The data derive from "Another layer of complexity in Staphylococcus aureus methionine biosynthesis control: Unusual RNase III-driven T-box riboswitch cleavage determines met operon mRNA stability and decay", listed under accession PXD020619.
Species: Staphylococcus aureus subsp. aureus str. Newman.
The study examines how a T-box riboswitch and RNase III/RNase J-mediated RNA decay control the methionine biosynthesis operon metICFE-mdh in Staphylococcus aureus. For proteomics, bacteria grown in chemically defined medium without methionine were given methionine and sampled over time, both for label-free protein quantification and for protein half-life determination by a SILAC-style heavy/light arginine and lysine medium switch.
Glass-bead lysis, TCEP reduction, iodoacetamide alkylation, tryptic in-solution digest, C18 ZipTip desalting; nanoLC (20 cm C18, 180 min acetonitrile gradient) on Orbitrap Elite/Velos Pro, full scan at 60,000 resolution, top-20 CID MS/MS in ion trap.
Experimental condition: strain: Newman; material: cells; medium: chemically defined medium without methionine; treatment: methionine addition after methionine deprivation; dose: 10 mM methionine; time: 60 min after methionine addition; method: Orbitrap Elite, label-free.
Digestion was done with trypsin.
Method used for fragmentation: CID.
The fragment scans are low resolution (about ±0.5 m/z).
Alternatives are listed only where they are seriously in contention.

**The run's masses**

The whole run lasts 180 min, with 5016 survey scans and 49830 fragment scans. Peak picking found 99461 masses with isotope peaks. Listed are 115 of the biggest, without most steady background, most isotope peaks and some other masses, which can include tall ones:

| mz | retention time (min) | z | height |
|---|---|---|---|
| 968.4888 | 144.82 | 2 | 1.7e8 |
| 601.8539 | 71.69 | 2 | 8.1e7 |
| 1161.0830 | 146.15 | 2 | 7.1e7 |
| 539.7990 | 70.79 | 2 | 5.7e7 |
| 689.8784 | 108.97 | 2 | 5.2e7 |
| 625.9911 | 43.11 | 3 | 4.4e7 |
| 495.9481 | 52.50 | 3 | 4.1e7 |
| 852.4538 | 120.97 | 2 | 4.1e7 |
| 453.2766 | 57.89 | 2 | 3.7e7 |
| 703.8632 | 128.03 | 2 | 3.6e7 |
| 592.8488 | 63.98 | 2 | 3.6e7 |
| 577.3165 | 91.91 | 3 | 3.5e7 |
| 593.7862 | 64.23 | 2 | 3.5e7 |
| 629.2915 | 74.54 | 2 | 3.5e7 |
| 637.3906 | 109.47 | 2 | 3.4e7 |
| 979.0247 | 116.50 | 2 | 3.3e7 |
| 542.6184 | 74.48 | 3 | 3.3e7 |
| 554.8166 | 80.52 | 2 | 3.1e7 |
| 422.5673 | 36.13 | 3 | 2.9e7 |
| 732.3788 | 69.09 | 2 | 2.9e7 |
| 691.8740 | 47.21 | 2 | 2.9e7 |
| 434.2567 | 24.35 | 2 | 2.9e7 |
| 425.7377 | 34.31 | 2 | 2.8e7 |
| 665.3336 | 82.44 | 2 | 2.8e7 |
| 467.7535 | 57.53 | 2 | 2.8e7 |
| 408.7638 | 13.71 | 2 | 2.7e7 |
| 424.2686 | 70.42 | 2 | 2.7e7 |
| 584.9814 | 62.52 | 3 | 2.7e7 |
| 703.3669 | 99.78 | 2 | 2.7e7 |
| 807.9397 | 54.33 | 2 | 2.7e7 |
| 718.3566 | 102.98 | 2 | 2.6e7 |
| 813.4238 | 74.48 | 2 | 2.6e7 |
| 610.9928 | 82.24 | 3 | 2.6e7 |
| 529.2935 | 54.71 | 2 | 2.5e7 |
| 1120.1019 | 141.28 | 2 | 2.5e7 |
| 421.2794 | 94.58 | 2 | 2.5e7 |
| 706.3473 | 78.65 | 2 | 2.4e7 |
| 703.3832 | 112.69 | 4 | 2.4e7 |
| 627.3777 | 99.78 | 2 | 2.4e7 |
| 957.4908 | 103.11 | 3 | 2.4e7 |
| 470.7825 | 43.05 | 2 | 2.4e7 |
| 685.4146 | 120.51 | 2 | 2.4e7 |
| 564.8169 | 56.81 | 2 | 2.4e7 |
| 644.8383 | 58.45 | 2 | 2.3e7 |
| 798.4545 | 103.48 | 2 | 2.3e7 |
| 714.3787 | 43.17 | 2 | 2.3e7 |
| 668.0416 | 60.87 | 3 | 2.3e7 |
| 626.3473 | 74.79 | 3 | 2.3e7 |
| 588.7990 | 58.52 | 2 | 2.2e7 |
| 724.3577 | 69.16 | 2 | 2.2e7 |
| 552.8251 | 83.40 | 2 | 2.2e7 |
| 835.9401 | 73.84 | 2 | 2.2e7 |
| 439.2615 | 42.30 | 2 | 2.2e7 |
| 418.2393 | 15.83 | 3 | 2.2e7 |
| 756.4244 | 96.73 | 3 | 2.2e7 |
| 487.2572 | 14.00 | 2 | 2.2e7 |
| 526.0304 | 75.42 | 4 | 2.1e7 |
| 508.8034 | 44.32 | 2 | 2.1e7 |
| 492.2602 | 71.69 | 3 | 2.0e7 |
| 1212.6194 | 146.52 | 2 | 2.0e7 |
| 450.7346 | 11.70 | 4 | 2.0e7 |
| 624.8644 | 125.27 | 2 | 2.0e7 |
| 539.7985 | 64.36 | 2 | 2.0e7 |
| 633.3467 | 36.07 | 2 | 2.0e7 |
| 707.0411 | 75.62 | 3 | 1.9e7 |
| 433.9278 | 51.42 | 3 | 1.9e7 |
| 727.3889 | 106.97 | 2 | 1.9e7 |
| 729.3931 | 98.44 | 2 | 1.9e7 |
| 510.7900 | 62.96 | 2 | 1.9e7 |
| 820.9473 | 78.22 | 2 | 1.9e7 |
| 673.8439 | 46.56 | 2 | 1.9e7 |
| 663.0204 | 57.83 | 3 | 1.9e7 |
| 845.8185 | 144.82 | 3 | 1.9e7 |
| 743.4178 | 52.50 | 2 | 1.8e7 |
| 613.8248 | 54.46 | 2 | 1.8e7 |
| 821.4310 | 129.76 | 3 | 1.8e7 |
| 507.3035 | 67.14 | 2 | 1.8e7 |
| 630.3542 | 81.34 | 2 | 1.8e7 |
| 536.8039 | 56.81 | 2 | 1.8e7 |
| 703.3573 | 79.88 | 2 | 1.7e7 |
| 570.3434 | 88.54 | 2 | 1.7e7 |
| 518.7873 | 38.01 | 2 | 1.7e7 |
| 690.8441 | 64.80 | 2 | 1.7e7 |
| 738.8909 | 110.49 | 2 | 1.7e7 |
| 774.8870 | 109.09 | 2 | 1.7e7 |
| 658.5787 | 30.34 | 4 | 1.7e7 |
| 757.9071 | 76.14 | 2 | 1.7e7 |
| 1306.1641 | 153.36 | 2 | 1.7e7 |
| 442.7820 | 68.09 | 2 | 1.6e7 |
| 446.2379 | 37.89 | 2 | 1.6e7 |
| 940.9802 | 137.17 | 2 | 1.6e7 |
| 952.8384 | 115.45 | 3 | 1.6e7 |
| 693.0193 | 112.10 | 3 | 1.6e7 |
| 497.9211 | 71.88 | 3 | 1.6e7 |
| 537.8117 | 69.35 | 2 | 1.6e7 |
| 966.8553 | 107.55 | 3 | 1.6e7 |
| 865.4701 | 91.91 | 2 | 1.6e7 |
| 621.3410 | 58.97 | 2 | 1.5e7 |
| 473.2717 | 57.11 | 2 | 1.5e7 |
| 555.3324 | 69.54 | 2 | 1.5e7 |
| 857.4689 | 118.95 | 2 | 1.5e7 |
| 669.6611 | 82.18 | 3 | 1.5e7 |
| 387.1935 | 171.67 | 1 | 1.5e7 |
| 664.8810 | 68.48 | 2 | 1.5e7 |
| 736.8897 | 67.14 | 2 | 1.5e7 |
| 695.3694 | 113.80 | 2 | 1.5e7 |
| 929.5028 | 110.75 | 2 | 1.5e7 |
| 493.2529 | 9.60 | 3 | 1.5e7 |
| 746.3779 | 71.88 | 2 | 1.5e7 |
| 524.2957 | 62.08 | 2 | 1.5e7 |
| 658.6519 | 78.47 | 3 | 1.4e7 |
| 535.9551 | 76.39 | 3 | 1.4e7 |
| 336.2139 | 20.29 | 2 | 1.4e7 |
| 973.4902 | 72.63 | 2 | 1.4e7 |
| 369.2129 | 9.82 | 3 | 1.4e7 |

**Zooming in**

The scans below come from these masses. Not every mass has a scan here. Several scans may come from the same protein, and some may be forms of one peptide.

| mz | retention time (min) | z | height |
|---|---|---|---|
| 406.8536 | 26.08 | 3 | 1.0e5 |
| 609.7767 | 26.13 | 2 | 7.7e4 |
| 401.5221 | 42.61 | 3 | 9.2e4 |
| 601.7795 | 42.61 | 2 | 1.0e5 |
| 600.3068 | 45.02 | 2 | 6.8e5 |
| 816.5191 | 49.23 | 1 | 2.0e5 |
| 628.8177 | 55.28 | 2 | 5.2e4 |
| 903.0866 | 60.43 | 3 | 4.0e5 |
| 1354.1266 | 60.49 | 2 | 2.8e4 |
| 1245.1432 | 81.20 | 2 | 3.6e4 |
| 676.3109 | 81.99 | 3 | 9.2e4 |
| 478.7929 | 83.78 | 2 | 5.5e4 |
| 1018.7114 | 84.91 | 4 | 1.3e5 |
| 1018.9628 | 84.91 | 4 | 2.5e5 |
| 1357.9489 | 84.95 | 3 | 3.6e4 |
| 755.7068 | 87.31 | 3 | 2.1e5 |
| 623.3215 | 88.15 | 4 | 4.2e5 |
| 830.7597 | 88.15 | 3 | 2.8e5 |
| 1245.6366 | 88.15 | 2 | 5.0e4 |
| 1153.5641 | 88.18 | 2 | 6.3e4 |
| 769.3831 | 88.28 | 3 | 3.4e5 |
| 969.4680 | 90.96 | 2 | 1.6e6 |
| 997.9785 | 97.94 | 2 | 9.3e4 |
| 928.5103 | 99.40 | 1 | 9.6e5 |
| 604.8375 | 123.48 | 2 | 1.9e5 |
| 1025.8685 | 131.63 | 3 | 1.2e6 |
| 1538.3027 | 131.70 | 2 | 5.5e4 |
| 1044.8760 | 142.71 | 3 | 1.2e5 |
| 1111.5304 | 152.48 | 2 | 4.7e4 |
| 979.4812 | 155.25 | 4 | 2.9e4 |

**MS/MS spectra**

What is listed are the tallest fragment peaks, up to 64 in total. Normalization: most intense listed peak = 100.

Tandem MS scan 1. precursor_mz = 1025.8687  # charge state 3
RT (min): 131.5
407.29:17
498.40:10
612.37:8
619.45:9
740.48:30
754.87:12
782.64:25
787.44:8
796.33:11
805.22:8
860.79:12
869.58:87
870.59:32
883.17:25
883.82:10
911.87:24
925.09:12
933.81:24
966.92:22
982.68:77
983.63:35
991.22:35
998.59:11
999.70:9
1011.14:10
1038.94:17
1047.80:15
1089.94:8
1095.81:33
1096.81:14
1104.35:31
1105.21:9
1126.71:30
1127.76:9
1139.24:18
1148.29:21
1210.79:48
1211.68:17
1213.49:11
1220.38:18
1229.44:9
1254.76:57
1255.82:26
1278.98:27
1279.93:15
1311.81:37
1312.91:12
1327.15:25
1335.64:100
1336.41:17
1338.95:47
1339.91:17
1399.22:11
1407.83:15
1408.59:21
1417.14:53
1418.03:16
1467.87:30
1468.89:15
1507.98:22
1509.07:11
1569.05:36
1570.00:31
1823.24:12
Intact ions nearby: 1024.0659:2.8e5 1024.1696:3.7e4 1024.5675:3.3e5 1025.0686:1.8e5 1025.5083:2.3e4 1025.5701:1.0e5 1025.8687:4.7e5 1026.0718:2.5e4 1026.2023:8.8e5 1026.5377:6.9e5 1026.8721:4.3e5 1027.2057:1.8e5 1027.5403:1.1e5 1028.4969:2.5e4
Sequence: VRELLEEEQQGPVTEQDIISYVLYPK - 0.99
Protein: Pyruvate carboxylase (pycA, A0A0H3JRU9)
Matched peaks: 1335.64 b23++; 869.58 y7 or b7; 982.68 y8; 1254.76 b10; 1417.14 b24++; 1210.79 y10; 1338.95 y11; 1311.81 b11; 1569.05 y13; 991.22 b17++; 983.63 y8 M+1; 1095.81 y9; 1570.00 y13 M+1; 1104.35 y19++ or b19++; 1467.87 y12; 740.48 b6; 1126.71 b9; 1278.98 b22++; 1255.82 b10 M+1; 782.64 y6; 883.17 y15++; 933.81 b16++; 911.87 y16++; 1507.98 b13; 1220.38 b21-H2O++; 407.29 y3; 1339.91 y11 M+1; 1211.68 y10 M+1; 1468.89 y12 M+1; 1407.83 b24-H2O++; 1047.80 b18++; 1096.81 y9 M+1; 860.79 b15-H2O++; 754.87 b13++; 1312.91 b11 M+1; 1509.07 b13 M+1; 998.59 b8; 498.40 b4; 1127.76 b9 M+1; 1229.44 b21++; 999.70 b8 M+1; 619.45 y5; 805.22 b14++

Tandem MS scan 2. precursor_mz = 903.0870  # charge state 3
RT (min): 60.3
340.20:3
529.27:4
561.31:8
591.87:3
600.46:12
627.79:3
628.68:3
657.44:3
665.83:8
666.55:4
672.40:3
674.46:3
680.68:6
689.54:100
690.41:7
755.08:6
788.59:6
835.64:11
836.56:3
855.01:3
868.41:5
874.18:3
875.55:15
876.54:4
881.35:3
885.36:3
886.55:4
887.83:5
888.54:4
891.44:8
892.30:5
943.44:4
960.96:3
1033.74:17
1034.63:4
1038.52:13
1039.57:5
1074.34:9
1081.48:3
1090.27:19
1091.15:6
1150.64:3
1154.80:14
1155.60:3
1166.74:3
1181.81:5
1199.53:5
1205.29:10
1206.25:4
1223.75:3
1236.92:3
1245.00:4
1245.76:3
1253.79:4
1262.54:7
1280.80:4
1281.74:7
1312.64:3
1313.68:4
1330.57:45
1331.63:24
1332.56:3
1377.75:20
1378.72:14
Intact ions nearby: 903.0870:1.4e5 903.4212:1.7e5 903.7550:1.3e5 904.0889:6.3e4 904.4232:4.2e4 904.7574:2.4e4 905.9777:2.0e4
Sequence: SPNTEIYQHEMPGGQYSNLSQQAK - 0.99
Protein: Pyruvate carboxylase (pycA, A0A0H3JRU9)
Matched peaks: 689.54 y13++; 1330.57 b11; 1331.63 b11 M+1; 1377.75 y13; 1090.27 y19++; 1033.74 y18++; 875.55 y8; 1378.72 y13 M+1; 1154.80 y20++; 1038.52 y9; 600.46 b10++; 835.64 b15++; 1205.29 y21++; 1074.34 b19++; 561.31 y5; 665.83 b11++; 755.08 y14++; 788.59 y7; 1039.57 y9 M+1; 1181.81 b21++; 1199.53 b10; 1280.80 y12; 876.54 y8 M+1; 1313.68 b11-NH3; 529.27 b5; 674.46 y6; 1166.74 y10; 1223.75 y11; 1312.64 b11-H2O

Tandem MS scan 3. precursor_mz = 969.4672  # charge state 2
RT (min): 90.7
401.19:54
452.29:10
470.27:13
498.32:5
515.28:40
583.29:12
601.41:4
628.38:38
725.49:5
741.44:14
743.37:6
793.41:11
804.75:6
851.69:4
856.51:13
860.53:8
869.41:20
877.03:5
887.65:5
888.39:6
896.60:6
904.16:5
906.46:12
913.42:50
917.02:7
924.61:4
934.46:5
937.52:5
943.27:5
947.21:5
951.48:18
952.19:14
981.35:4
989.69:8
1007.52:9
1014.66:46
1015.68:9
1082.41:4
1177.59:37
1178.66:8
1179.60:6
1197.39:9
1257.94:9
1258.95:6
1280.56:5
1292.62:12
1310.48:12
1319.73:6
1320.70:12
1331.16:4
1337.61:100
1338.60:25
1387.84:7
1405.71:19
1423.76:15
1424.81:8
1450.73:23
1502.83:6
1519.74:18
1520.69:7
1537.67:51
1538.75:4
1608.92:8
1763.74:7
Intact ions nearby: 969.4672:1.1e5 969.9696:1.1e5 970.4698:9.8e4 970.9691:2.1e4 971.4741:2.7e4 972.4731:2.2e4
Sequence: ISEGTIC(+57.02)YTGDILNPER - 0.99
Protein: Pyruvate carboxylase (pycA, A0A0H3JRU9)
Matched peaks: 1337.61 y11; 401.19 y3; 1537.67 b14; 913.42 y8; 1014.66 y9; 515.28 y4; 628.38 y5; 1177.59 y10; 1338.60 y11 M+1; 1450.73 y12; 869.41 y15++; 1405.71 b13-H2O; 1519.74 b14-H2O; 1423.76 b13; 741.44 y6; 470.27 b5-H2O; 856.51 y7; 1310.48 b12; 1292.62 b12-H2O; 1320.70 y11-NH3; 906.46 b8-H2O; 583.29 b6-H2O; 1007.52 b9-H2O; 1197.39 b11; 1015.68 y9 M+1; 1608.92 y14; 1178.66 y10 M+1; 860.53 y15-H2O++; 1424.81 b13 M+1; 1763.74 b16; 743.37 b7-H2O; 1319.73 y11-H2O; 498.32 y4-NH3; 924.61 b8; 1082.41 b10; 1538.75 b14 M+1; 601.41 b6

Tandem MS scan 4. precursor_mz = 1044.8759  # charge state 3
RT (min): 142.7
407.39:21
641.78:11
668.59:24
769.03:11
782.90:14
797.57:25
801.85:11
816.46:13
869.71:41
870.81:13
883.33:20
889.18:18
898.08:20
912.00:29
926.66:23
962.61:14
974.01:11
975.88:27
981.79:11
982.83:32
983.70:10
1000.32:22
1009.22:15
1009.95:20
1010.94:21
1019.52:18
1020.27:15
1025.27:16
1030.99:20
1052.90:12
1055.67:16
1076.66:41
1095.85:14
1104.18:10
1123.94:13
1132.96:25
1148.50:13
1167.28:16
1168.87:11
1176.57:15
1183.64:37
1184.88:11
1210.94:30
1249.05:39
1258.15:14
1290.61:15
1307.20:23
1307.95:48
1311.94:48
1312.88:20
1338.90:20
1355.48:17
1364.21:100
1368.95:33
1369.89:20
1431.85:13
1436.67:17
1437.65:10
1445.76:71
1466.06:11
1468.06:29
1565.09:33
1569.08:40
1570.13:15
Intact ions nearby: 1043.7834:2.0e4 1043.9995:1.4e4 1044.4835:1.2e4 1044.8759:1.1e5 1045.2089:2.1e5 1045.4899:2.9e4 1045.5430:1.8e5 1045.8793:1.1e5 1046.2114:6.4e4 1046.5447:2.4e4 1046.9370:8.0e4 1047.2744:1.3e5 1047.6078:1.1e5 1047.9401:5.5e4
Relative to scan 1, the neutral mass is about 57.02 Da heavier. Recurring here: scan 1's y3, y8, y9, y10, y11, y12, y13 and y15++. Shifted by that mass: that scan's b6 to 797.57, b8 to 1055.67, b10 to 1311.94, b11 to 1368.95, b13 to 1565.09.
Sequence: (+57.02)-VRELLEEEQQGPVTEQDIISYVLYPK - 0.50; alternatively VRE(+57.02)LLEEEQQGPVTEQDIISYVLYPK - 0.05
The site of the modification is ambiguous.
Protein: Pyruvate carboxylase (pycA, A0A0H3JRU9), if the peptide is right
Matched peaks under the best match: 1311.94 b10; 869.71 y7; 1569.08 y13; 1249.05 b21-H2O++; 1368.95 b11; 1565.09 b13; 982.83 y8; 1210.94 y10; 1468.06 y12; 975.88 y17++; 797.57 b6; 1132.96 b19++; 668.59 b5; 926.66 b7; 1010.94 b17-H2O++; 407.39 y3; 898.08 b15++; 1369.89 b11 M+1; 1312.88 b10 M+1; 1338.90 y11; 883.33 y15++; 889.18 b15-H2O++; 1436.67 b24-H2O++; 1055.67 b8; 1176.57 b20++; 1570.13 y13 M+1; 1095.85 y9; 870.81 y7 M+1; 1123.94 b19-H2O++; 1168.87 y20++; 1466.06 b12; 1104.18 y19++; 983.70 y8 M+1

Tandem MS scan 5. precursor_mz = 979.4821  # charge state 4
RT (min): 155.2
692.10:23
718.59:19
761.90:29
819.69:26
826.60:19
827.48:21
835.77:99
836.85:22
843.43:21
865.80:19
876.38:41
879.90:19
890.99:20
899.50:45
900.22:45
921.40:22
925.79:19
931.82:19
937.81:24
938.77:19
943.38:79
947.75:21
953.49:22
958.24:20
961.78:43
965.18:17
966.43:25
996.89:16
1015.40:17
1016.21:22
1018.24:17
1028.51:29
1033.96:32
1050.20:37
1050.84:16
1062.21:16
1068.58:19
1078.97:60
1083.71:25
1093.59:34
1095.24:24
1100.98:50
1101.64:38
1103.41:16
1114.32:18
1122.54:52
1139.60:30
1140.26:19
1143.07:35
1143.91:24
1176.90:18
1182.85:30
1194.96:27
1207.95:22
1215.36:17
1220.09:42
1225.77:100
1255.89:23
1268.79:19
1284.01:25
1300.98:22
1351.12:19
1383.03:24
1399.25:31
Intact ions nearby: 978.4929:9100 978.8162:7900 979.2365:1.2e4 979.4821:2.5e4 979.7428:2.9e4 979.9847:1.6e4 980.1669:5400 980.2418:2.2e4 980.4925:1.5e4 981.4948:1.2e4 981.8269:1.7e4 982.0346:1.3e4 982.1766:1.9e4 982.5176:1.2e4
Sequence: QAIDAGVDIIDTAVASMSGLTSQPSANSLYYALN(+0.98)GFPR - 0.80
Protein: Pyruvate carboxylase (pycA, A0A0H3JRU9), if the peptide is right
Matched peaks: 1078.97 y20++; 1122.54 y21++; 899.50 b19-H2O++; 1101.64 y9; 1093.59 b11-H2O; 921.40 y8-NH3; 1351.12 b28++; 965.18 b20++; 1215.36 b25++; 1050.84 y19++

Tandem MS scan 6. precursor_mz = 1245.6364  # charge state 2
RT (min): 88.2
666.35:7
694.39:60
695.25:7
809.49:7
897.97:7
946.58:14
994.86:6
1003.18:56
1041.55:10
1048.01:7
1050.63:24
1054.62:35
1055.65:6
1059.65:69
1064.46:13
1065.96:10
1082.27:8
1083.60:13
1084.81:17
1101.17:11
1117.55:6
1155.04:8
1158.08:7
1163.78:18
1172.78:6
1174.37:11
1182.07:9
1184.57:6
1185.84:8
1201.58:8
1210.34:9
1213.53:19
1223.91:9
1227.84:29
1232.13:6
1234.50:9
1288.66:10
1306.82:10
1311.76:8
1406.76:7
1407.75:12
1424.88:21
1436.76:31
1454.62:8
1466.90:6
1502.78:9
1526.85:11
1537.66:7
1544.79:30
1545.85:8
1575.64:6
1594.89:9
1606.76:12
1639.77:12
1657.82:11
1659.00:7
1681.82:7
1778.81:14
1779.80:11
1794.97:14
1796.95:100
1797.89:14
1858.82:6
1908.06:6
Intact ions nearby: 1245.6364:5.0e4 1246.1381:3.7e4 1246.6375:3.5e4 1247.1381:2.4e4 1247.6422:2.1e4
Sequence: SAVDLPIHLHTHDTSGN(+0.98)GLLTYK - 0.98
Protein: Pyruvate carboxylase (pycA, A0A0H3JRU9)
Matched peaks: 1796.95 b17; 1059.65 y19++; 694.39 y6; 1003.18 y18++; 1054.62 y10; 1436.76 b13; 1544.79 y14; 1050.63 y19-H2O++; 946.58 b9; 1778.81 b17-H2O; 1794.97 y16; 1797.89 b17 M+1; 1083.60 b10; 1606.76 b15-H2O; 1407.75 y13; 1639.77 y15-H2O; 1657.82 y15; 1526.85 y14-H2O; 1779.80 b17-H2O M+1; 1288.66 y12-H2O; 1306.82 y12; 1545.85 y14 M+1; 1681.82 b16; 1659.00 y15 M+1; 897.97 y16++; 809.49 y7; 695.25 y6 M+1; 1184.57 b11; 1908.06 y17; 1172.78 b22++

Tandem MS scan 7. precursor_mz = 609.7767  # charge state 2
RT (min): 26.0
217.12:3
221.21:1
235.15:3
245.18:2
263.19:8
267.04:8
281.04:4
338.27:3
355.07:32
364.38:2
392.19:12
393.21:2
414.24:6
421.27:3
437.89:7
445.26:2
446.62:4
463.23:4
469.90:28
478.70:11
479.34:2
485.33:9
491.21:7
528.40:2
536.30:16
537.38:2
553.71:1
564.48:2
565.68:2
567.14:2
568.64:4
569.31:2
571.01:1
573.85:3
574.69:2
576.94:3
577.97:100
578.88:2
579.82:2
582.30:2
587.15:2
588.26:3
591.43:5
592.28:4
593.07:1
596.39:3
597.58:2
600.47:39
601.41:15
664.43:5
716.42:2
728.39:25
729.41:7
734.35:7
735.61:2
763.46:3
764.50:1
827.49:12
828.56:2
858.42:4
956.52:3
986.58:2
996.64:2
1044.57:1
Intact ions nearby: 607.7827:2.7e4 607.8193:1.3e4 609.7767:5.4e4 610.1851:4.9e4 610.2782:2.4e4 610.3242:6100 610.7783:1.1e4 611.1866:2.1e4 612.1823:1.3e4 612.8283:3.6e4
Sequence: FDEVKDM(+15.99)YR - 0.99
Protein: Pyruvate carboxylase (pycA, A0A0H3JRU9)
Matched peaks: 469.90 y7-H2O++; 728.39 y5; 536.30 y8++; 827.49 y6; 392.19 b3; 478.70 y7++; 485.33 y3; 263.19 b2; 729.41 y5 M+1; 734.35 b6; 491.21 b4; 414.24 y6++; 591.43 a5; 463.23 a4; 956.52 y7; 338.27 y2; 235.15 a2; 828.56 y6 M+1; 716.42 b6-H2O; 393.21 b3 M+1

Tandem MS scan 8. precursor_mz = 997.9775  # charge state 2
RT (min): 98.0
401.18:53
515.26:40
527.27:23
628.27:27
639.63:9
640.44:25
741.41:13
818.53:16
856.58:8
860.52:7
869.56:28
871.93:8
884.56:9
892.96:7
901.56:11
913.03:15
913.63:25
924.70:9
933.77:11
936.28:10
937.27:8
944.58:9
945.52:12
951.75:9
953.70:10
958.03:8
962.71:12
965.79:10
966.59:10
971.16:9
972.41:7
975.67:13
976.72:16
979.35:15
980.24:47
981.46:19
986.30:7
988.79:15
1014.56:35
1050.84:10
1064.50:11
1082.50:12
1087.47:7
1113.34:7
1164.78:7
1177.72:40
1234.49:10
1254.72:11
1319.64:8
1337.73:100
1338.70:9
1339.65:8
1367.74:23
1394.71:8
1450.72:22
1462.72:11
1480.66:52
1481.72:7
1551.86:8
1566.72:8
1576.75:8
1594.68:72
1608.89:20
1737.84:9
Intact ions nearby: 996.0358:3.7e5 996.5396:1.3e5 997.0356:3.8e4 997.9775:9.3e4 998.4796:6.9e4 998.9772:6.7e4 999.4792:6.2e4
Against scan 3, this peptide measures about 57.02 Da heavier. Recurring here: that scan's y7, y8, y9, y10, y11, y12, y14 and y15++. Moved by the same mass: scan 3's b11 to 1254.72, b12 to 1367.74, b13 to 1480.66, b14 to 1594.68.
Sequence: (+57.02)-ISEGTIC(+57.02)YTGDILNPER - 0.90
Protein: Pyruvate carboxylase (pycA, A0A0H3JRU9)
Matched peaks: 1337.73 y11; 1594.68 b14; 401.18 y3; 1480.66 b13; 515.26 y4; 1177.72 y10; 1014.56 y9; 869.56 y15++; 628.27 y5; 640.44 b6-H2O; 913.63 y8; 1367.74 b12; 527.27 b5-H2O; 1450.72 y12; 1608.89 y14; 818.53 b7; 988.79 prec-H2O++; 913.03 y16++; 741.41 y6; 1082.50 b9; 1254.72 b11; 1064.50 b9-H2O; 1462.72 b13-H2O; 1338.70 y11 M+1; 1737.84 y15; 1319.64 y11-H2O; 1551.86 y13; 1566.72 a14; 856.58 y7; 1576.75 b14-H2O; 860.52 y15-H2O++; 1481.72 b13 M+1

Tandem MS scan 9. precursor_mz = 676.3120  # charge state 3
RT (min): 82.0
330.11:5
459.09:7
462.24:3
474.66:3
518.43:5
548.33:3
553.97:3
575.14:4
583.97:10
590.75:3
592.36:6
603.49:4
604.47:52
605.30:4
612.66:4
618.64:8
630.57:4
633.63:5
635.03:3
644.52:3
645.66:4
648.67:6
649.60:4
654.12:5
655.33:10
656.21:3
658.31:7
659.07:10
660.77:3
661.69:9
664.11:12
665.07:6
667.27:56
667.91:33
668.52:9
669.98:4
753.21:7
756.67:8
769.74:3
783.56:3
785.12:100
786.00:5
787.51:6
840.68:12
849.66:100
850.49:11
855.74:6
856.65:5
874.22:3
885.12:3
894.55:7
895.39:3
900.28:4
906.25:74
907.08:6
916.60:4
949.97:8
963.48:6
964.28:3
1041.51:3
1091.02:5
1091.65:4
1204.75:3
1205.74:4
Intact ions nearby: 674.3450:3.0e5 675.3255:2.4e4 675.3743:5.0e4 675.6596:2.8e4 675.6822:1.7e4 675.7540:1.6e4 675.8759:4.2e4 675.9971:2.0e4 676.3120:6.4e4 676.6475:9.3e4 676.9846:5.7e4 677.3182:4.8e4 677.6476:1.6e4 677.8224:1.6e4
Sequence: TDIEGM(+15.99)ESLSHYWSTVR - 0.99
Protein: Pyruvate carboxylase (pycA, A0A0H3JRU9)
Matched peaks: 785.12 y13++; 849.66 y14++; 906.25 y15++; 604.47 y15+++; 840.68 y14-H2O++ or y14-NH3++; 756.67 y12++; 459.09 b4; 963.48 y16++; 518.43 y8++; 330.11 b3; 462.24 y4; 783.56 b13++

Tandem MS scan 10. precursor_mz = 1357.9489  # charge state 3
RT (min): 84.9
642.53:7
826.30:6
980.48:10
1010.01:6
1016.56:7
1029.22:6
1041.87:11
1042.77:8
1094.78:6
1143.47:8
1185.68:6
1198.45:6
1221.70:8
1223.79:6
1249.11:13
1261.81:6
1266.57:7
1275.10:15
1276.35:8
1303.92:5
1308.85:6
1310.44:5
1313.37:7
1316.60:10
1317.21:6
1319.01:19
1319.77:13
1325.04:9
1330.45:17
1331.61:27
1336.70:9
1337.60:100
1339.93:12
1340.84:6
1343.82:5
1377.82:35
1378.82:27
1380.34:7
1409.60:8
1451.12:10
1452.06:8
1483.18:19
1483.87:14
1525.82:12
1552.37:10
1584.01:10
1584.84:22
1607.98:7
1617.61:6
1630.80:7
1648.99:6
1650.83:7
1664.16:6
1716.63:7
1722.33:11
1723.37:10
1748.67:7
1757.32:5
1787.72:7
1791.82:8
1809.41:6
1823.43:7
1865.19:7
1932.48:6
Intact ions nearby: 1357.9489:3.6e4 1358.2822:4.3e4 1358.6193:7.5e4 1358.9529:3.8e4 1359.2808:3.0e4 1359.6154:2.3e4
Sequence: TYYSDFESDIKSPNTEIYQHEM(+15.99)PGGQYSNLSQQAK - 0.60
Protein: Pyruvate carboxylase (pycA, A0A0H3JRU9), if the peptide is right
Matched peaks: 1377.82 y13; 1378.82 y13 M+1; 1331.61 b11-H2O; 1483.18 y26++; 1319.01 y23++; 1041.87 y18++; 1584.01 y28++; 1221.70 b10; 1630.80 b14-NH3; 1748.67 b15; 1223.79 y11

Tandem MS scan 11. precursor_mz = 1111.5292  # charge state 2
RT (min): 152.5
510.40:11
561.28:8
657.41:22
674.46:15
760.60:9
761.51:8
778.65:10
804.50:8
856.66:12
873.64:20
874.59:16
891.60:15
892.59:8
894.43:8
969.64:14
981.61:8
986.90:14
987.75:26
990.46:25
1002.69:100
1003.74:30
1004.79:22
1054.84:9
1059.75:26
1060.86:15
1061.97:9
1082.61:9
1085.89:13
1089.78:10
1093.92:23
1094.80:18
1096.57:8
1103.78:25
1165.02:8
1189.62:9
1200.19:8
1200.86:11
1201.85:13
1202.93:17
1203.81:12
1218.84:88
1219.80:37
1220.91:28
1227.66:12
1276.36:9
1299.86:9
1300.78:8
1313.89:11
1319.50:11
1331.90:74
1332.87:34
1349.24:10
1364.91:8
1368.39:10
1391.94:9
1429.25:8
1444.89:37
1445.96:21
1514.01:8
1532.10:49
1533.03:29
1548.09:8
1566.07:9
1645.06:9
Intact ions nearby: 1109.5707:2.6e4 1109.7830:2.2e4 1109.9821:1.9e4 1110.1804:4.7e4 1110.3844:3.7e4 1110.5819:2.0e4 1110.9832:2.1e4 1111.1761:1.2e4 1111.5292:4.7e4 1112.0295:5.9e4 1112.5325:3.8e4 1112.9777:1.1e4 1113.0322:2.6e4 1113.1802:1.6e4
Sequence: NQYGN(+0.98)LSLLDTPTFFFGMR - 0.60; alternatively NQ(+0.98)YGNLSLLDTPTFFFGMR - 0.20; alternatively N(+0.98)QYGNLSLLDTPTFFFGMR - 0.10
The site of the modification is ambiguous.
Protein: Pyruvate carboxylase (pycA, A0A0H3JRU9)
Matched peaks under the best match: 1002.69 y8; 1218.84 y10; 1331.90 y11; 1532.10 y13; 1444.89 y12; 1219.80 y10 M+1; 1332.87 y11 M+1; 1003.74 y8 M+1; 1533.03 y13 M+1; 987.75 b9-NH3; 1103.78 y9; 657.41 y5; 1445.96 y12 M+1; 873.64 b8-H2O; 1202.93 b11-H2O; 674.46 b6-NH3; 891.60 b8; 1201.85 y10-NH3; 1313.89 y11-H2O; 510.40 y4; 1200.86 y10-H2O; 778.65 b7; 1299.86 b12-H2O; 760.60 b7-H2O; 1054.84 y18++; 1645.06 y14; 1566.07 b14; 1514.01 y13-H2O; 1300.78 b12-H2O M+1; 561.28 b5-NH3; 804.50 y6; 1548.09 b14-H2O; 981.61 y17-H2O++; 892.59 b8 M+1

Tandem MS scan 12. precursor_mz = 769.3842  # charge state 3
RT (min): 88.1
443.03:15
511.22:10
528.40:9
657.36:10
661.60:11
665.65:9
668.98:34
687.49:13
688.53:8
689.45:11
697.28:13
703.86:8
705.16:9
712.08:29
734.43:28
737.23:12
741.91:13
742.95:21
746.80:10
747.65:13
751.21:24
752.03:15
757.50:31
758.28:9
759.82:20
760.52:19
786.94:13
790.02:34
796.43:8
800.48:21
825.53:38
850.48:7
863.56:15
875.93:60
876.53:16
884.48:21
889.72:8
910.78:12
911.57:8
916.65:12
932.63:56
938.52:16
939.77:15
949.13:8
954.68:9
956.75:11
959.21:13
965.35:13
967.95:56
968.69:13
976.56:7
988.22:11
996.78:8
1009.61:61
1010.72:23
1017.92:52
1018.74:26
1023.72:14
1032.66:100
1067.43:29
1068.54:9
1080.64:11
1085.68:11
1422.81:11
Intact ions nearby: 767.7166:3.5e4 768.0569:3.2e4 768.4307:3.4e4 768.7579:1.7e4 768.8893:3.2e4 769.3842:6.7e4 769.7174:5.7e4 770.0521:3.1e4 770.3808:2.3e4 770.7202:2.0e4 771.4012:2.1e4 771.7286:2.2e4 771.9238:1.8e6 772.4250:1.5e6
Sequence: (+57.02)-GQEALTARPGEYLEPVDFEK - 0.65
Protein: Pyruvate carboxylase (pycA, A0A0H3JRU9), if the peptide is right
Matched peaks: 1032.66 y18++; 875.93 y15++; 967.95 y17++; 932.63 y16++; 825.53 y14++; 790.02 y13++; 712.08 y12++; 734.43 y6; 884.48 b8; 443.03 b8++ or b4; 863.56 y7; 786.94 b14++; 1422.81 y12; 1080.64 b19++; 657.36 b6; 976.56 y8

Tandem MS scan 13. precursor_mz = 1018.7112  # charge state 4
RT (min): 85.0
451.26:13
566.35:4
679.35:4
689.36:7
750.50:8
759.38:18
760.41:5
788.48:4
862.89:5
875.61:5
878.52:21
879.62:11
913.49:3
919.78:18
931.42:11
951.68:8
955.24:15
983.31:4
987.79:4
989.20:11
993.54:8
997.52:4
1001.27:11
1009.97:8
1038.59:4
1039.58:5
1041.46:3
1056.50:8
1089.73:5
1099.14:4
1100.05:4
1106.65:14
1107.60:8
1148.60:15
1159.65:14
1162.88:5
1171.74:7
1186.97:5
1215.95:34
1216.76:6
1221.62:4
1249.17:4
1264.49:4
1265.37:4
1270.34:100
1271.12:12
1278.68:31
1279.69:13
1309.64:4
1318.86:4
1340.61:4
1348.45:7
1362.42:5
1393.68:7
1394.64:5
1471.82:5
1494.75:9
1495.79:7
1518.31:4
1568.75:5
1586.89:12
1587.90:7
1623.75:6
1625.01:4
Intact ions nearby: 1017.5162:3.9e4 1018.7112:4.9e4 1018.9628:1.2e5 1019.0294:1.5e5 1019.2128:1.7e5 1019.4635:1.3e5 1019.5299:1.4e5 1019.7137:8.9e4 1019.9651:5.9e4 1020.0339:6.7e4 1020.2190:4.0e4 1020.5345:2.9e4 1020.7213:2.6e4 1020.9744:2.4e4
Relative to scan 2, the neutral mass is about 1364.58 Da heavier. The peaks in common include scan 2's y7, y8 and y9.
Sequence: TYYSDFESDIKSPNTEIYQHEM(+15.99)PGGQYSNLSQQAK - 0.98
Protein: Pyruvate carboxylase (pycA, A0A0H3JRU9)
Matched peaks: 1270.34 y22++; 1215.95 y32+++; 759.38 b6-H2O; 1148.60 y10-H2O or y30+++; 931.42 b23+++; 989.20 y26+++; 993.54 b8; 760.41 b6-H2O M+1; 1362.42 y24++; 875.61 y8; 788.48 y7; 1221.62 b10; 1038.59 y9; 1041.46 y18++

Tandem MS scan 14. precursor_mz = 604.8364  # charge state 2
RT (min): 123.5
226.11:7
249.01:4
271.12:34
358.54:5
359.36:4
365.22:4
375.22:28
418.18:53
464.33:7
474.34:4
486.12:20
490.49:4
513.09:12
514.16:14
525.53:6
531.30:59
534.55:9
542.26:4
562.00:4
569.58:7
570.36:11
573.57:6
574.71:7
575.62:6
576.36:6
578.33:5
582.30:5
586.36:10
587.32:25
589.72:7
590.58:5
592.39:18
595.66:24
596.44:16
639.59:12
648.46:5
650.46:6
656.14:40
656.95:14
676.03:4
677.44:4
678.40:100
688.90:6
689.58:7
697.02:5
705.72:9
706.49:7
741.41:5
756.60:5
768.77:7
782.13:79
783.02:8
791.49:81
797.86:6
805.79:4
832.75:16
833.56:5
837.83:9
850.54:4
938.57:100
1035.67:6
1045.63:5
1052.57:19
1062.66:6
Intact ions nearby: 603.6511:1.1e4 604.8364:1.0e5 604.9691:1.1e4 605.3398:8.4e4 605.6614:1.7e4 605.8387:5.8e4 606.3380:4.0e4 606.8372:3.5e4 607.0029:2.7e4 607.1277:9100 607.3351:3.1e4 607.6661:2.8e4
Sequence: (+57.02)-VNFLFGDIVK - 0.75; alternatively (+57.02)-VNFLFGDLVK - 0.05
The sequence fits with Ile and with Leu.
Protein: Pyruvate carboxylase (pycA, A0A0H3JRU9), if the peptide is right
Matched peaks under the best match: 678.40 y6; 938.57 y8; 791.49 y7; 531.30 y5 or b4; 418.18 b3; 271.12 b2; 595.66 prec-H2O++; 1052.57 y9; 514.16 b4-NH3 or y5-NH3; 1062.66 b9; 1045.63 b9-NH3; 474.34 y4; 850.54 b7

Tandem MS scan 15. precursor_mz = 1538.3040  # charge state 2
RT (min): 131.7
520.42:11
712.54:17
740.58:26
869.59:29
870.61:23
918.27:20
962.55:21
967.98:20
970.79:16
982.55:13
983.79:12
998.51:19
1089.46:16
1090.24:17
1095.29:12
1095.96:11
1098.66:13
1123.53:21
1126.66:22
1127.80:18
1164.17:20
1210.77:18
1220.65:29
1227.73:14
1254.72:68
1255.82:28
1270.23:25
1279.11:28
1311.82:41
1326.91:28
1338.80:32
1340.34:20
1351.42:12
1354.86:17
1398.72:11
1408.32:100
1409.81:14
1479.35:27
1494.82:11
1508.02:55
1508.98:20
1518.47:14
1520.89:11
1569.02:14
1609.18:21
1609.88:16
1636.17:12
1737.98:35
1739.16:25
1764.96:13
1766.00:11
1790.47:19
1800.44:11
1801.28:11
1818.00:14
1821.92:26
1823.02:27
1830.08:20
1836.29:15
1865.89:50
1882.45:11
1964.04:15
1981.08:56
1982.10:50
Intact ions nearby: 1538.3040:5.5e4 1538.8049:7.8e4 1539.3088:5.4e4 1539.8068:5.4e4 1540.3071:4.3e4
Same neutral mass as scan 1, in a different charge state and at about the same time. Shared peaks include that scan's b8, b9, b10, b11, b13, y10, y11 and y13.
Sequence: VRELLEEEQQGPVTEQDIISYVLYPK - 0.99
Protein: Pyruvate carboxylase (pycA, A0A0H3JRU9)
Matched peaks: 1254.72 b10; 1981.08 b17; 1508.02 b13; 1982.10 b17 M+1; 1865.89 b16; 1311.82 b11; 1737.98 b15; 1338.80 y11; 869.59 y7 or b7; 1255.82 b10 M+1; 740.58 b6; 1739.16 b15 M+1; 1126.66 b9; 1508.98 b13 M+1; 998.51 b8; 1127.80 b9 M+1; 1210.77 y10; 712.54 a6; 1964.04 b17-NH3; 1569.02 y13; 1098.66 a9; 1764.96 y15; 1095.29 y19-H2O++ or b19-H2O++; 520.42 y4; 1766.00 y15 M+1

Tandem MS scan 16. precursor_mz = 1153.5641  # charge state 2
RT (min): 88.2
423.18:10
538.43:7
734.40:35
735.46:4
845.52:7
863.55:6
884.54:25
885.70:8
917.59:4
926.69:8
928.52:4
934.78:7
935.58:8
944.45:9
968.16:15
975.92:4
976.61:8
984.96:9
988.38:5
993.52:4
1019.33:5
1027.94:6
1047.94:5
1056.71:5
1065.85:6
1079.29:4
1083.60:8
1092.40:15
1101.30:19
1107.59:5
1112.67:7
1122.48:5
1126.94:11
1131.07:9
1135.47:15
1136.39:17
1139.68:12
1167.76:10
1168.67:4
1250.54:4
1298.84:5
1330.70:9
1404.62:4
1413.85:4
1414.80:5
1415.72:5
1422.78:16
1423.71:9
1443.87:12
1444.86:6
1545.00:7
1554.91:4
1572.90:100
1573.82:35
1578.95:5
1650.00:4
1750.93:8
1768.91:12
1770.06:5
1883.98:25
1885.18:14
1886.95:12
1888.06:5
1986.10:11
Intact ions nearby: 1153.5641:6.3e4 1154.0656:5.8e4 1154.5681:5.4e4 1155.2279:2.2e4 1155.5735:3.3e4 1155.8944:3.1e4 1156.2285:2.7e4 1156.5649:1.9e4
Sequence: (+57.02)-GQEALTARPGEYLEPVDFEK - 0.60; alternatively GQE(+57.02)ALTARPGEYLEPVDFEK - 0.05
The site of the modification is ambiguous.
Protein: Pyruvate carboxylase (pycA, A0A0H3JRU9), if the peptide is right
Matched peaks under the best match: 1572.90 b14; 734.40 y6; 1573.82 b14 M+1; 884.54 b8; 1883.98 b17; 1422.78 y12; 968.16 y17++; 1885.18 b17 M+1; 1139.68 y9; 1443.87 b13; 1768.91 b16; 1167.76 b11; 423.18 y3; 1330.70 b12; 1423.71 y12 M+1; 885.70 b8 M+1; 976.61 y8; 845.52 y7-H2O; 1444.86 b13 M+1; 863.55 y7; 1578.95 y13; 1415.72 a13; 1770.06 b16 M+1; 1168.67 b11 M+1; 1554.91 b14-H2O; 735.46 y6 M+1; 1650.00 y14

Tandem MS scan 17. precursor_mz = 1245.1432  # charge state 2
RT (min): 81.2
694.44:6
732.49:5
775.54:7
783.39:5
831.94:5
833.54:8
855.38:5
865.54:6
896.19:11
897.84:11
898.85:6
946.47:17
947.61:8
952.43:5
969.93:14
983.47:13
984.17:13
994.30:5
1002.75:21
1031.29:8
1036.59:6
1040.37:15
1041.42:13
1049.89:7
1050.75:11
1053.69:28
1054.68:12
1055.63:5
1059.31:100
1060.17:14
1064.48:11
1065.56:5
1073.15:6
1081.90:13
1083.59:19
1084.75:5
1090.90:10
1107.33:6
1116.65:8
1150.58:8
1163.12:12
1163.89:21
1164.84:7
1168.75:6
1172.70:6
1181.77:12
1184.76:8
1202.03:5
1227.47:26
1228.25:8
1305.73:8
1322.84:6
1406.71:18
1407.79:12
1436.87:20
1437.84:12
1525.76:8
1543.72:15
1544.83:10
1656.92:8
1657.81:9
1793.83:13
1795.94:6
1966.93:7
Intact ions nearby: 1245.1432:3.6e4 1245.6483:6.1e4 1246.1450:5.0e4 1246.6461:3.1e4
Relative to scan 6, this peptide measures about 0.99 Da lighter. Recurring here: scan 6's b9, b10, b11, b13, y6, y16++, y18++ and y19++.
Sequence: SAVDLPIHLHTHDTSGNGLLTYK - 0.99
Protein: Pyruvate carboxylase (pycA, A0A0H3JRU9)
Matched peaks: 1059.31 y19++; 1053.69 y10; 1002.75 y18++; 1436.87 b13; 1083.59 b10; 1406.71 y13; 946.47 b9; 1543.72 y14; 1793.83 y16; 983.47 b19++; 1407.79 y13 M+1; 1437.84 b13 M+1; 1054.68 y10 M+1; 897.84 y16++; 1544.83 y14 M+1; 1657.81 y15 M+1; 1525.76 y14-H2O; 1656.92 y15; 1305.73 y12; 1116.65 y20++; 833.54 b8; 947.61 b9 M+1; 1184.76 b11; 1150.58 y11-H2O; 1168.75 y11; 865.54 y8; 1795.94 b17; 694.44 y6; 1036.59 y10-NH3; 1084.75 b10 M+1; 952.43 y9

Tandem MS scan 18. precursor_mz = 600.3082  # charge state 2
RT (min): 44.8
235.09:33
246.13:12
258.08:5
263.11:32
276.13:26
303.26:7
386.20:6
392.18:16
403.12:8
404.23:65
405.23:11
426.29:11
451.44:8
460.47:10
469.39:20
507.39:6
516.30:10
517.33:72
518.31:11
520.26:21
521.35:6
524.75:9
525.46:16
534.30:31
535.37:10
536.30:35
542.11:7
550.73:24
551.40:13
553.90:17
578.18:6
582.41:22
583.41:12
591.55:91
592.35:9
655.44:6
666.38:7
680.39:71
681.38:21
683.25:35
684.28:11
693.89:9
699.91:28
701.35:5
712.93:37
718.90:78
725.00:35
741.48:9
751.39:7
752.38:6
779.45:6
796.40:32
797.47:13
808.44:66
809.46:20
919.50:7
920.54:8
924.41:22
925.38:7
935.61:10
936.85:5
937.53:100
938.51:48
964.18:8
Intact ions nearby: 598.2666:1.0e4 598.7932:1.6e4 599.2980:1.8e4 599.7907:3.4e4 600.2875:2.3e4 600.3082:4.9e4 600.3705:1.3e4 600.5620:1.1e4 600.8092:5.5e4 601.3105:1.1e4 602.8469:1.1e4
Sequence: VYEQYIQTR - 0.99
Protein: Pyruvate carboxylase (pycA, A0A0H3JRU9)
Matched peaks: 937.53 y7; 591.55 prec-H2O++; 517.33 y4; 680.39 y5; 808.44 y6; 404.23 y3; 938.51 y7 M+1; 683.25 b5; 235.09 a2; 263.11 b2; 796.40 b6; 276.13 y2; 550.73 y8++; 924.41 b7; 520.26 b4; 681.38 y5 M+1; 809.46 y6 M+1; 469.39 y7++; 392.18 b3; 797.47 b6 M+1; 405.23 y3 M+1; 518.31 y4 M+1; 684.28 b5 M+1; 920.54 y7-NH3; 925.38 b7 M+1; 919.50 y7-H2O; 666.38 b5-NH3; 521.35 b4 M+1; 386.20 y3-H2O; 779.45 b6-NH3; 258.08 y2-H2O

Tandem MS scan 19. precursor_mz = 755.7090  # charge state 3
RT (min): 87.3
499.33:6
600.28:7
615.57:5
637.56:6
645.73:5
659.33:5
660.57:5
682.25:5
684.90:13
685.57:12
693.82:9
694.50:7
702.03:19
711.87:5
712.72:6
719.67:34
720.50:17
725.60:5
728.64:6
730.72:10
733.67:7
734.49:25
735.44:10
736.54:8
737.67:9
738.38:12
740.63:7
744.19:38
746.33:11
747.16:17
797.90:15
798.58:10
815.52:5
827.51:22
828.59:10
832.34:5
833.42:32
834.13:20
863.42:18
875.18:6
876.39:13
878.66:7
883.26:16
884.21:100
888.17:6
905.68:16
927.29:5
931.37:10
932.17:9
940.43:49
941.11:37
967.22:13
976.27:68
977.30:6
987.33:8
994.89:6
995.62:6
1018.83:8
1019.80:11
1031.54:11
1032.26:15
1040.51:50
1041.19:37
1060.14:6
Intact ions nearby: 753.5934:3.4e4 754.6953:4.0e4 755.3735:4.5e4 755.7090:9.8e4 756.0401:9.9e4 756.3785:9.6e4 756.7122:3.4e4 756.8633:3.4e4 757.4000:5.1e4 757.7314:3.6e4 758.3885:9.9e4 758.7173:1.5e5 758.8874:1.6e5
Sequence: GQEALTARP(+15.99)GEYLEPVDFEK - 0.35
Protein: Pyruvate carboxylase (pycA, A0A0H3JRU9), if the peptide is right
Matched peaks: 884.21 y15++; 976.27 y17++ or y8; 1040.51 y18++; 940.43 b9 or y16++; 719.67 y12++; 833.42 y14++; 734.49 y6; 827.51 b8; 702.03 b13++; 863.42 y7; 797.90 y13++; 735.44 y6 M+1; 828.59 b8 M+1; 600.28 b6; 1060.14 b19++; 995.62 b18++

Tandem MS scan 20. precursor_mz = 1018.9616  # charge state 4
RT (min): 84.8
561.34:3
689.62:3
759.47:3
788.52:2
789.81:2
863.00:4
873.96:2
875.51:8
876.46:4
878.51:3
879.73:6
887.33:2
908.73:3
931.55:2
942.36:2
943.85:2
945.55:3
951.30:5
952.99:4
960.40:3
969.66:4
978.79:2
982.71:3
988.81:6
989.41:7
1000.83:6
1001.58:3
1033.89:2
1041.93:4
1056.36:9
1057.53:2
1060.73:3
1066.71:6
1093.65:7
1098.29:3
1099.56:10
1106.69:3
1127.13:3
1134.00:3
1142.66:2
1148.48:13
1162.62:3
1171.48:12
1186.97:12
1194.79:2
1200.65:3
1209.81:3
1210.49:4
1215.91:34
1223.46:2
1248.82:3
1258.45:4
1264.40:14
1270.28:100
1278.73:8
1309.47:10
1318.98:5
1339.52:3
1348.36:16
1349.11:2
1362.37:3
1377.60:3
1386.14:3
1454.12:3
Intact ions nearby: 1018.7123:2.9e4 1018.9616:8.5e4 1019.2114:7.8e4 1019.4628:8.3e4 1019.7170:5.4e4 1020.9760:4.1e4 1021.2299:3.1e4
Sequence: TYYSDFESDIKSPNTEIYQHEM(+15.99)PGGQYSNLSQQAK at M+1 - 0.55; alternatively TYYSDFESDIKSPNTEIYQ(+0.98)HEM(+15.99)PGGQYSNLSQQAK - 0.15; alternatively TYYSDFESDIKSPN(+0.98)TEIYQHEM(+15.99)PGGQYSNLSQQAK - 0.15; alternatively TYYSDFESDIKSPNTEIYQHEMP(+15.99)GGQYSNLSQQAK at M+1 - 0.05
Protein: Pyruvate carboxylase (pycA, A0A0H3JRU9)
Matched peaks under the best match: 1270.28 y22++; 1215.91 y32+++; 1348.36 b22++; 1264.40 y33-NH3+++ or y33-H2O+++; 1148.48 y30+++ or y10-H2O; 1171.48 b30+++; 1186.97 y31+++; 1099.56 y29+++; 1309.47 b34+++ or y23-H2O++; 1056.36 y28+++; 875.51 y8; 876.46 y8 M+1; 1362.37 y24++; 561.34 y5; 1162.62 y20++; 1377.60 y13; 788.52 y7; 1223.46 y11

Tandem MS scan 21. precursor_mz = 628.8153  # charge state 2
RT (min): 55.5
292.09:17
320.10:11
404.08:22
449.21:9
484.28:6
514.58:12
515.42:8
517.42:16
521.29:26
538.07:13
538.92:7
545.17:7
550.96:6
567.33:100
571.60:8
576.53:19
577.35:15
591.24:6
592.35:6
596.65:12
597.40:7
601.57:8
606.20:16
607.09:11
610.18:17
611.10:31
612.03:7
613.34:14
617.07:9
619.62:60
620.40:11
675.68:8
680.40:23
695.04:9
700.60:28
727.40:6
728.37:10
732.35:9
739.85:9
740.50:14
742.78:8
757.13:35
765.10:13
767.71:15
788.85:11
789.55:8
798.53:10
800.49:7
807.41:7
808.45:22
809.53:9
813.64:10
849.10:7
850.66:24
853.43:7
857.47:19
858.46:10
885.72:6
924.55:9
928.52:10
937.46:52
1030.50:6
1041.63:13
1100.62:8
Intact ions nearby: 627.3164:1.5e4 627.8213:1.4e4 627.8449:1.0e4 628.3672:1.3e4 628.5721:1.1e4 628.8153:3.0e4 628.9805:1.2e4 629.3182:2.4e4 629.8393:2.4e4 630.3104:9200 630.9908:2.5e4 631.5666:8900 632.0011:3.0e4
Compared with scan 18, this peptide measures about 57.01 Da heavier. The peaks in common include scan 18's y3, y4, y5, y6, y7 and y8++. Shifted by that mass: scan 18's b2 to 320.10, b3 to 449.21, b5 to 740.50, b6 to 853.43.
Sequence: (+57.02)-VYEQYIQTR - 0.85
Protein: Pyruvate carboxylase (pycA, A0A0H3JRU9)
Matched peaks: 619.62 prec-H2O++; 937.46 y7; 680.40 y5; 808.45 y6; 404.08 y3; 292.09 a2; 517.42 y4; 740.50 b5; 320.10 b2; 449.21 b3; 809.53 y6 M+1; 1100.62 y8; 853.43 b6; 550.96 y8++

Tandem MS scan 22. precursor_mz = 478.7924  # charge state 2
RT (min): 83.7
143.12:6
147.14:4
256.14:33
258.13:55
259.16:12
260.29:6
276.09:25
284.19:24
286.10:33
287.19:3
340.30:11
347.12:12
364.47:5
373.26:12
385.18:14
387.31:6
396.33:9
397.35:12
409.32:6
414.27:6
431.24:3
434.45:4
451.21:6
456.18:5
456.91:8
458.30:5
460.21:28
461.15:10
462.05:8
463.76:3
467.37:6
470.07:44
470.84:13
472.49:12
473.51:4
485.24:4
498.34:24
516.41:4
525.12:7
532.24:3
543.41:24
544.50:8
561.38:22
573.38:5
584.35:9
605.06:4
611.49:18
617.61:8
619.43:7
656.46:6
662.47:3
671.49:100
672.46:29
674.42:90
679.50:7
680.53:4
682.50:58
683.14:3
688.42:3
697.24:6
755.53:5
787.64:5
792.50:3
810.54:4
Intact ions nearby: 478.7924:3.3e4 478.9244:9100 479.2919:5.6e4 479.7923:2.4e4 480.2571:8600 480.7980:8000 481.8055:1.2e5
Sequence: D(+57.02)LQAVILK - 0.45; alternatively (+57.02)-DLQAVILK - 0.10
The site of the modification is ambiguous.
Protein: Pyruvate carboxylase (pycA, A0A0H3JRU9), if the peptide is right
Matched peaks under the best match: 671.49 y6; 258.13 a2; 470.07 prec-H2O++; 286.10 b2; 672.46 y6 M+1; 543.41 y5; 472.49 y4; 373.26 y3; 396.33 b3-H2O; 584.35 b5; 544.50 y5 M+1; 414.27 b3; 810.54 b7; 473.51 y4 M+1; 485.24 b4; 147.14 y1; 792.50 b7-H2O

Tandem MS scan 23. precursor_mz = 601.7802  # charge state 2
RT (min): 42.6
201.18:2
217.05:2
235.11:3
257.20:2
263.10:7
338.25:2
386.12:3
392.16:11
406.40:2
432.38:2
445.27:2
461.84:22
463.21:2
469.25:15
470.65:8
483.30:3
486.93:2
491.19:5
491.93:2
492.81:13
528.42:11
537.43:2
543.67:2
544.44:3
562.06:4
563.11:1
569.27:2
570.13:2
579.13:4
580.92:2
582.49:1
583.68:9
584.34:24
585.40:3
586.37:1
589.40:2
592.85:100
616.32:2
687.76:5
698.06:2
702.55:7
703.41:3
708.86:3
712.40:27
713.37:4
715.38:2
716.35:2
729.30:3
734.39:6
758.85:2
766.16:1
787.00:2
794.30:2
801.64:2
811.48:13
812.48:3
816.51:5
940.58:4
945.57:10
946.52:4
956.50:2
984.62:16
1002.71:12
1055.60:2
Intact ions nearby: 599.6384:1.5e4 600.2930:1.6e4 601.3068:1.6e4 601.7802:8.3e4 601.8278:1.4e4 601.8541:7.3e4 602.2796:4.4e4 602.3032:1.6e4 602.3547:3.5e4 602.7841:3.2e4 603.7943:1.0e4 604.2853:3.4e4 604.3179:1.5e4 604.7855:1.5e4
Compared with scan 7, this peptide measures about 15.99 Da lighter. Recurring here: scan 7's b2, b3, b4, b6 and y2. Shifted by that mass, divided by the ion's charge: that scan's y3 to 469.25, y5 to 712.40, y6 to 811.48, y6++ to 406.40, y7 to 940.58.
Sequence: FDEVKDMYR - 0.99
Protein: Pyruvate carboxylase (pycA, A0A0H3JRU9)
Matched peaks: 592.85 prec-H2O++; 712.40 y5; 584.34 y4; 461.84 y7-H2O++; 469.25 y3; 811.48 y6; 528.42 y8++; 392.16 b3; 263.10 b2; 734.39 b6; 491.19 b4; 940.58 y7; 713.37 y5 M+1; 235.11 a2; 585.40 y4 M+1; 812.48 y6 M+1; 406.40 y6++; 1055.60 y8; 338.25 y2

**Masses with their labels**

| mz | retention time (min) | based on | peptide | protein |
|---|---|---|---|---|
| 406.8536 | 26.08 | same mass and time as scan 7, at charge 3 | FDEVKDM(+15.99)YR | pycA |
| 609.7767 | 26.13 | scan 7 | FDEVKDM(+15.99)YR | pycA |
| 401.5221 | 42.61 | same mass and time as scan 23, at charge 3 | FDEVKDMYR | pycA |
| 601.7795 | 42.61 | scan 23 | FDEVKDMYR | pycA |
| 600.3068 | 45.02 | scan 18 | VYEQYIQTR | pycA |
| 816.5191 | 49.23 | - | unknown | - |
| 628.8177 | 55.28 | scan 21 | (+57.02)-VYEQYIQTR | pycA |
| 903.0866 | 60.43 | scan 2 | SPNTEIYQHEMPGGQYSNLSQQAK | pycA |
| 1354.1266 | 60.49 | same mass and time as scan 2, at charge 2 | SPNTEIYQHEMPGGQYSNLSQQAK | pycA |
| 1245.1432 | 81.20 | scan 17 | SAVDLPIHLHTHDTSGNGLLTYK | pycA |
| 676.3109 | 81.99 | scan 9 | TDIEGM(+15.99)ESLSHYWSTVR | pycA |
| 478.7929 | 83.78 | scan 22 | D(+57.02)LQAVILK (only a guess) | pycA, if the peptide is right |
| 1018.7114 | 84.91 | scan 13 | TYYSDFESDIKSPNTEIYQHEM(+15.99)PGGQYSNLSQQAK | pycA |
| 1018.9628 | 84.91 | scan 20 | TYYSDFESDIKSPNTEIYQHEM(+15.99)PGGQYSNLSQQAK at M+1 (modification uncertain) | pycA |
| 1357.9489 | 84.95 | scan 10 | TYYSDFESDIKSPNTEIYQHEM(+15.99)PGGQYSNLSQQAK (uncertain) | pycA, if the peptide is right |
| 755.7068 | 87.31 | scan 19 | GQEALTARP(+15.99)GEYLEPVDFEK (only a guess) | pycA, if the peptide is right |
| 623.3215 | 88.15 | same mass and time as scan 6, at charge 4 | SAVDLPIHLHTHDTSGN(+0.98)GLLTYK | pycA |
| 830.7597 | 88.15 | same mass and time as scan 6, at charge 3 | SAVDLPIHLHTHDTSGN(+0.98)GLLTYK | pycA |
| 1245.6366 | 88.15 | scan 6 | SAVDLPIHLHTHDTSGN(+0.98)GLLTYK | pycA |
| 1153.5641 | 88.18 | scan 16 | (+57.02)-GQEALTARPGEYLEPVDFEK (uncertain) | pycA, if the peptide is right |
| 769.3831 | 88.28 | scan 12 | (+57.02)-GQEALTARPGEYLEPVDFEK (uncertain) | pycA, if the peptide is right |
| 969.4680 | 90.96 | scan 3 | ISEGTIC(+57.02)YTGDILNPER | pycA |
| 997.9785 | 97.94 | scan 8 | (+57.02)-ISEGTIC(+57.02)YTGDILNPER | pycA |
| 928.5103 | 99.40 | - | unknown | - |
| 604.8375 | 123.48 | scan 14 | (+57.02)-VNFLFGDIVK (uncertain) | pycA, if the peptide is right |
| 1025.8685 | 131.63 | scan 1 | VRELLEEEQQGPVTEQDIISYVLYPK | pycA |
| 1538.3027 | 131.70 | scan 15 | VRELLEEEQQGPVTEQDIISYVLYPK | pycA |
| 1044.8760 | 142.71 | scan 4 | (+57.02)-VRELLEEEQQGPVTEQDIISYVLYPK (uncertain) | pycA, if the peptide is right |
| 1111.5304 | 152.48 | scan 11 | NQYGN(+0.98)LSLLDTPTFFFGMR (site uncertain) | pycA |
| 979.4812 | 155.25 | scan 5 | QAIDAGVDIIDTAVASMSGLTSQPSANSLYYALN(+0.98)GFPR (uncertain) | pycA, if the peptide is right |

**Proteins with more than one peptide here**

- Scans 1, 2, 3, 6, 7, 8, 9, 11, 13, 15, 17, 18, 20, 21 and 23: 9 peptides of Pyruvate carboxylase (pycA, A0A0H3JRU9). These scans cover residues 669-685, 732-754, 796-847, 855-863 and 958-1011 of its 1150 residues. Scans 4, 5, 10, 12, 14, 16, 19 and 22 may belong here too.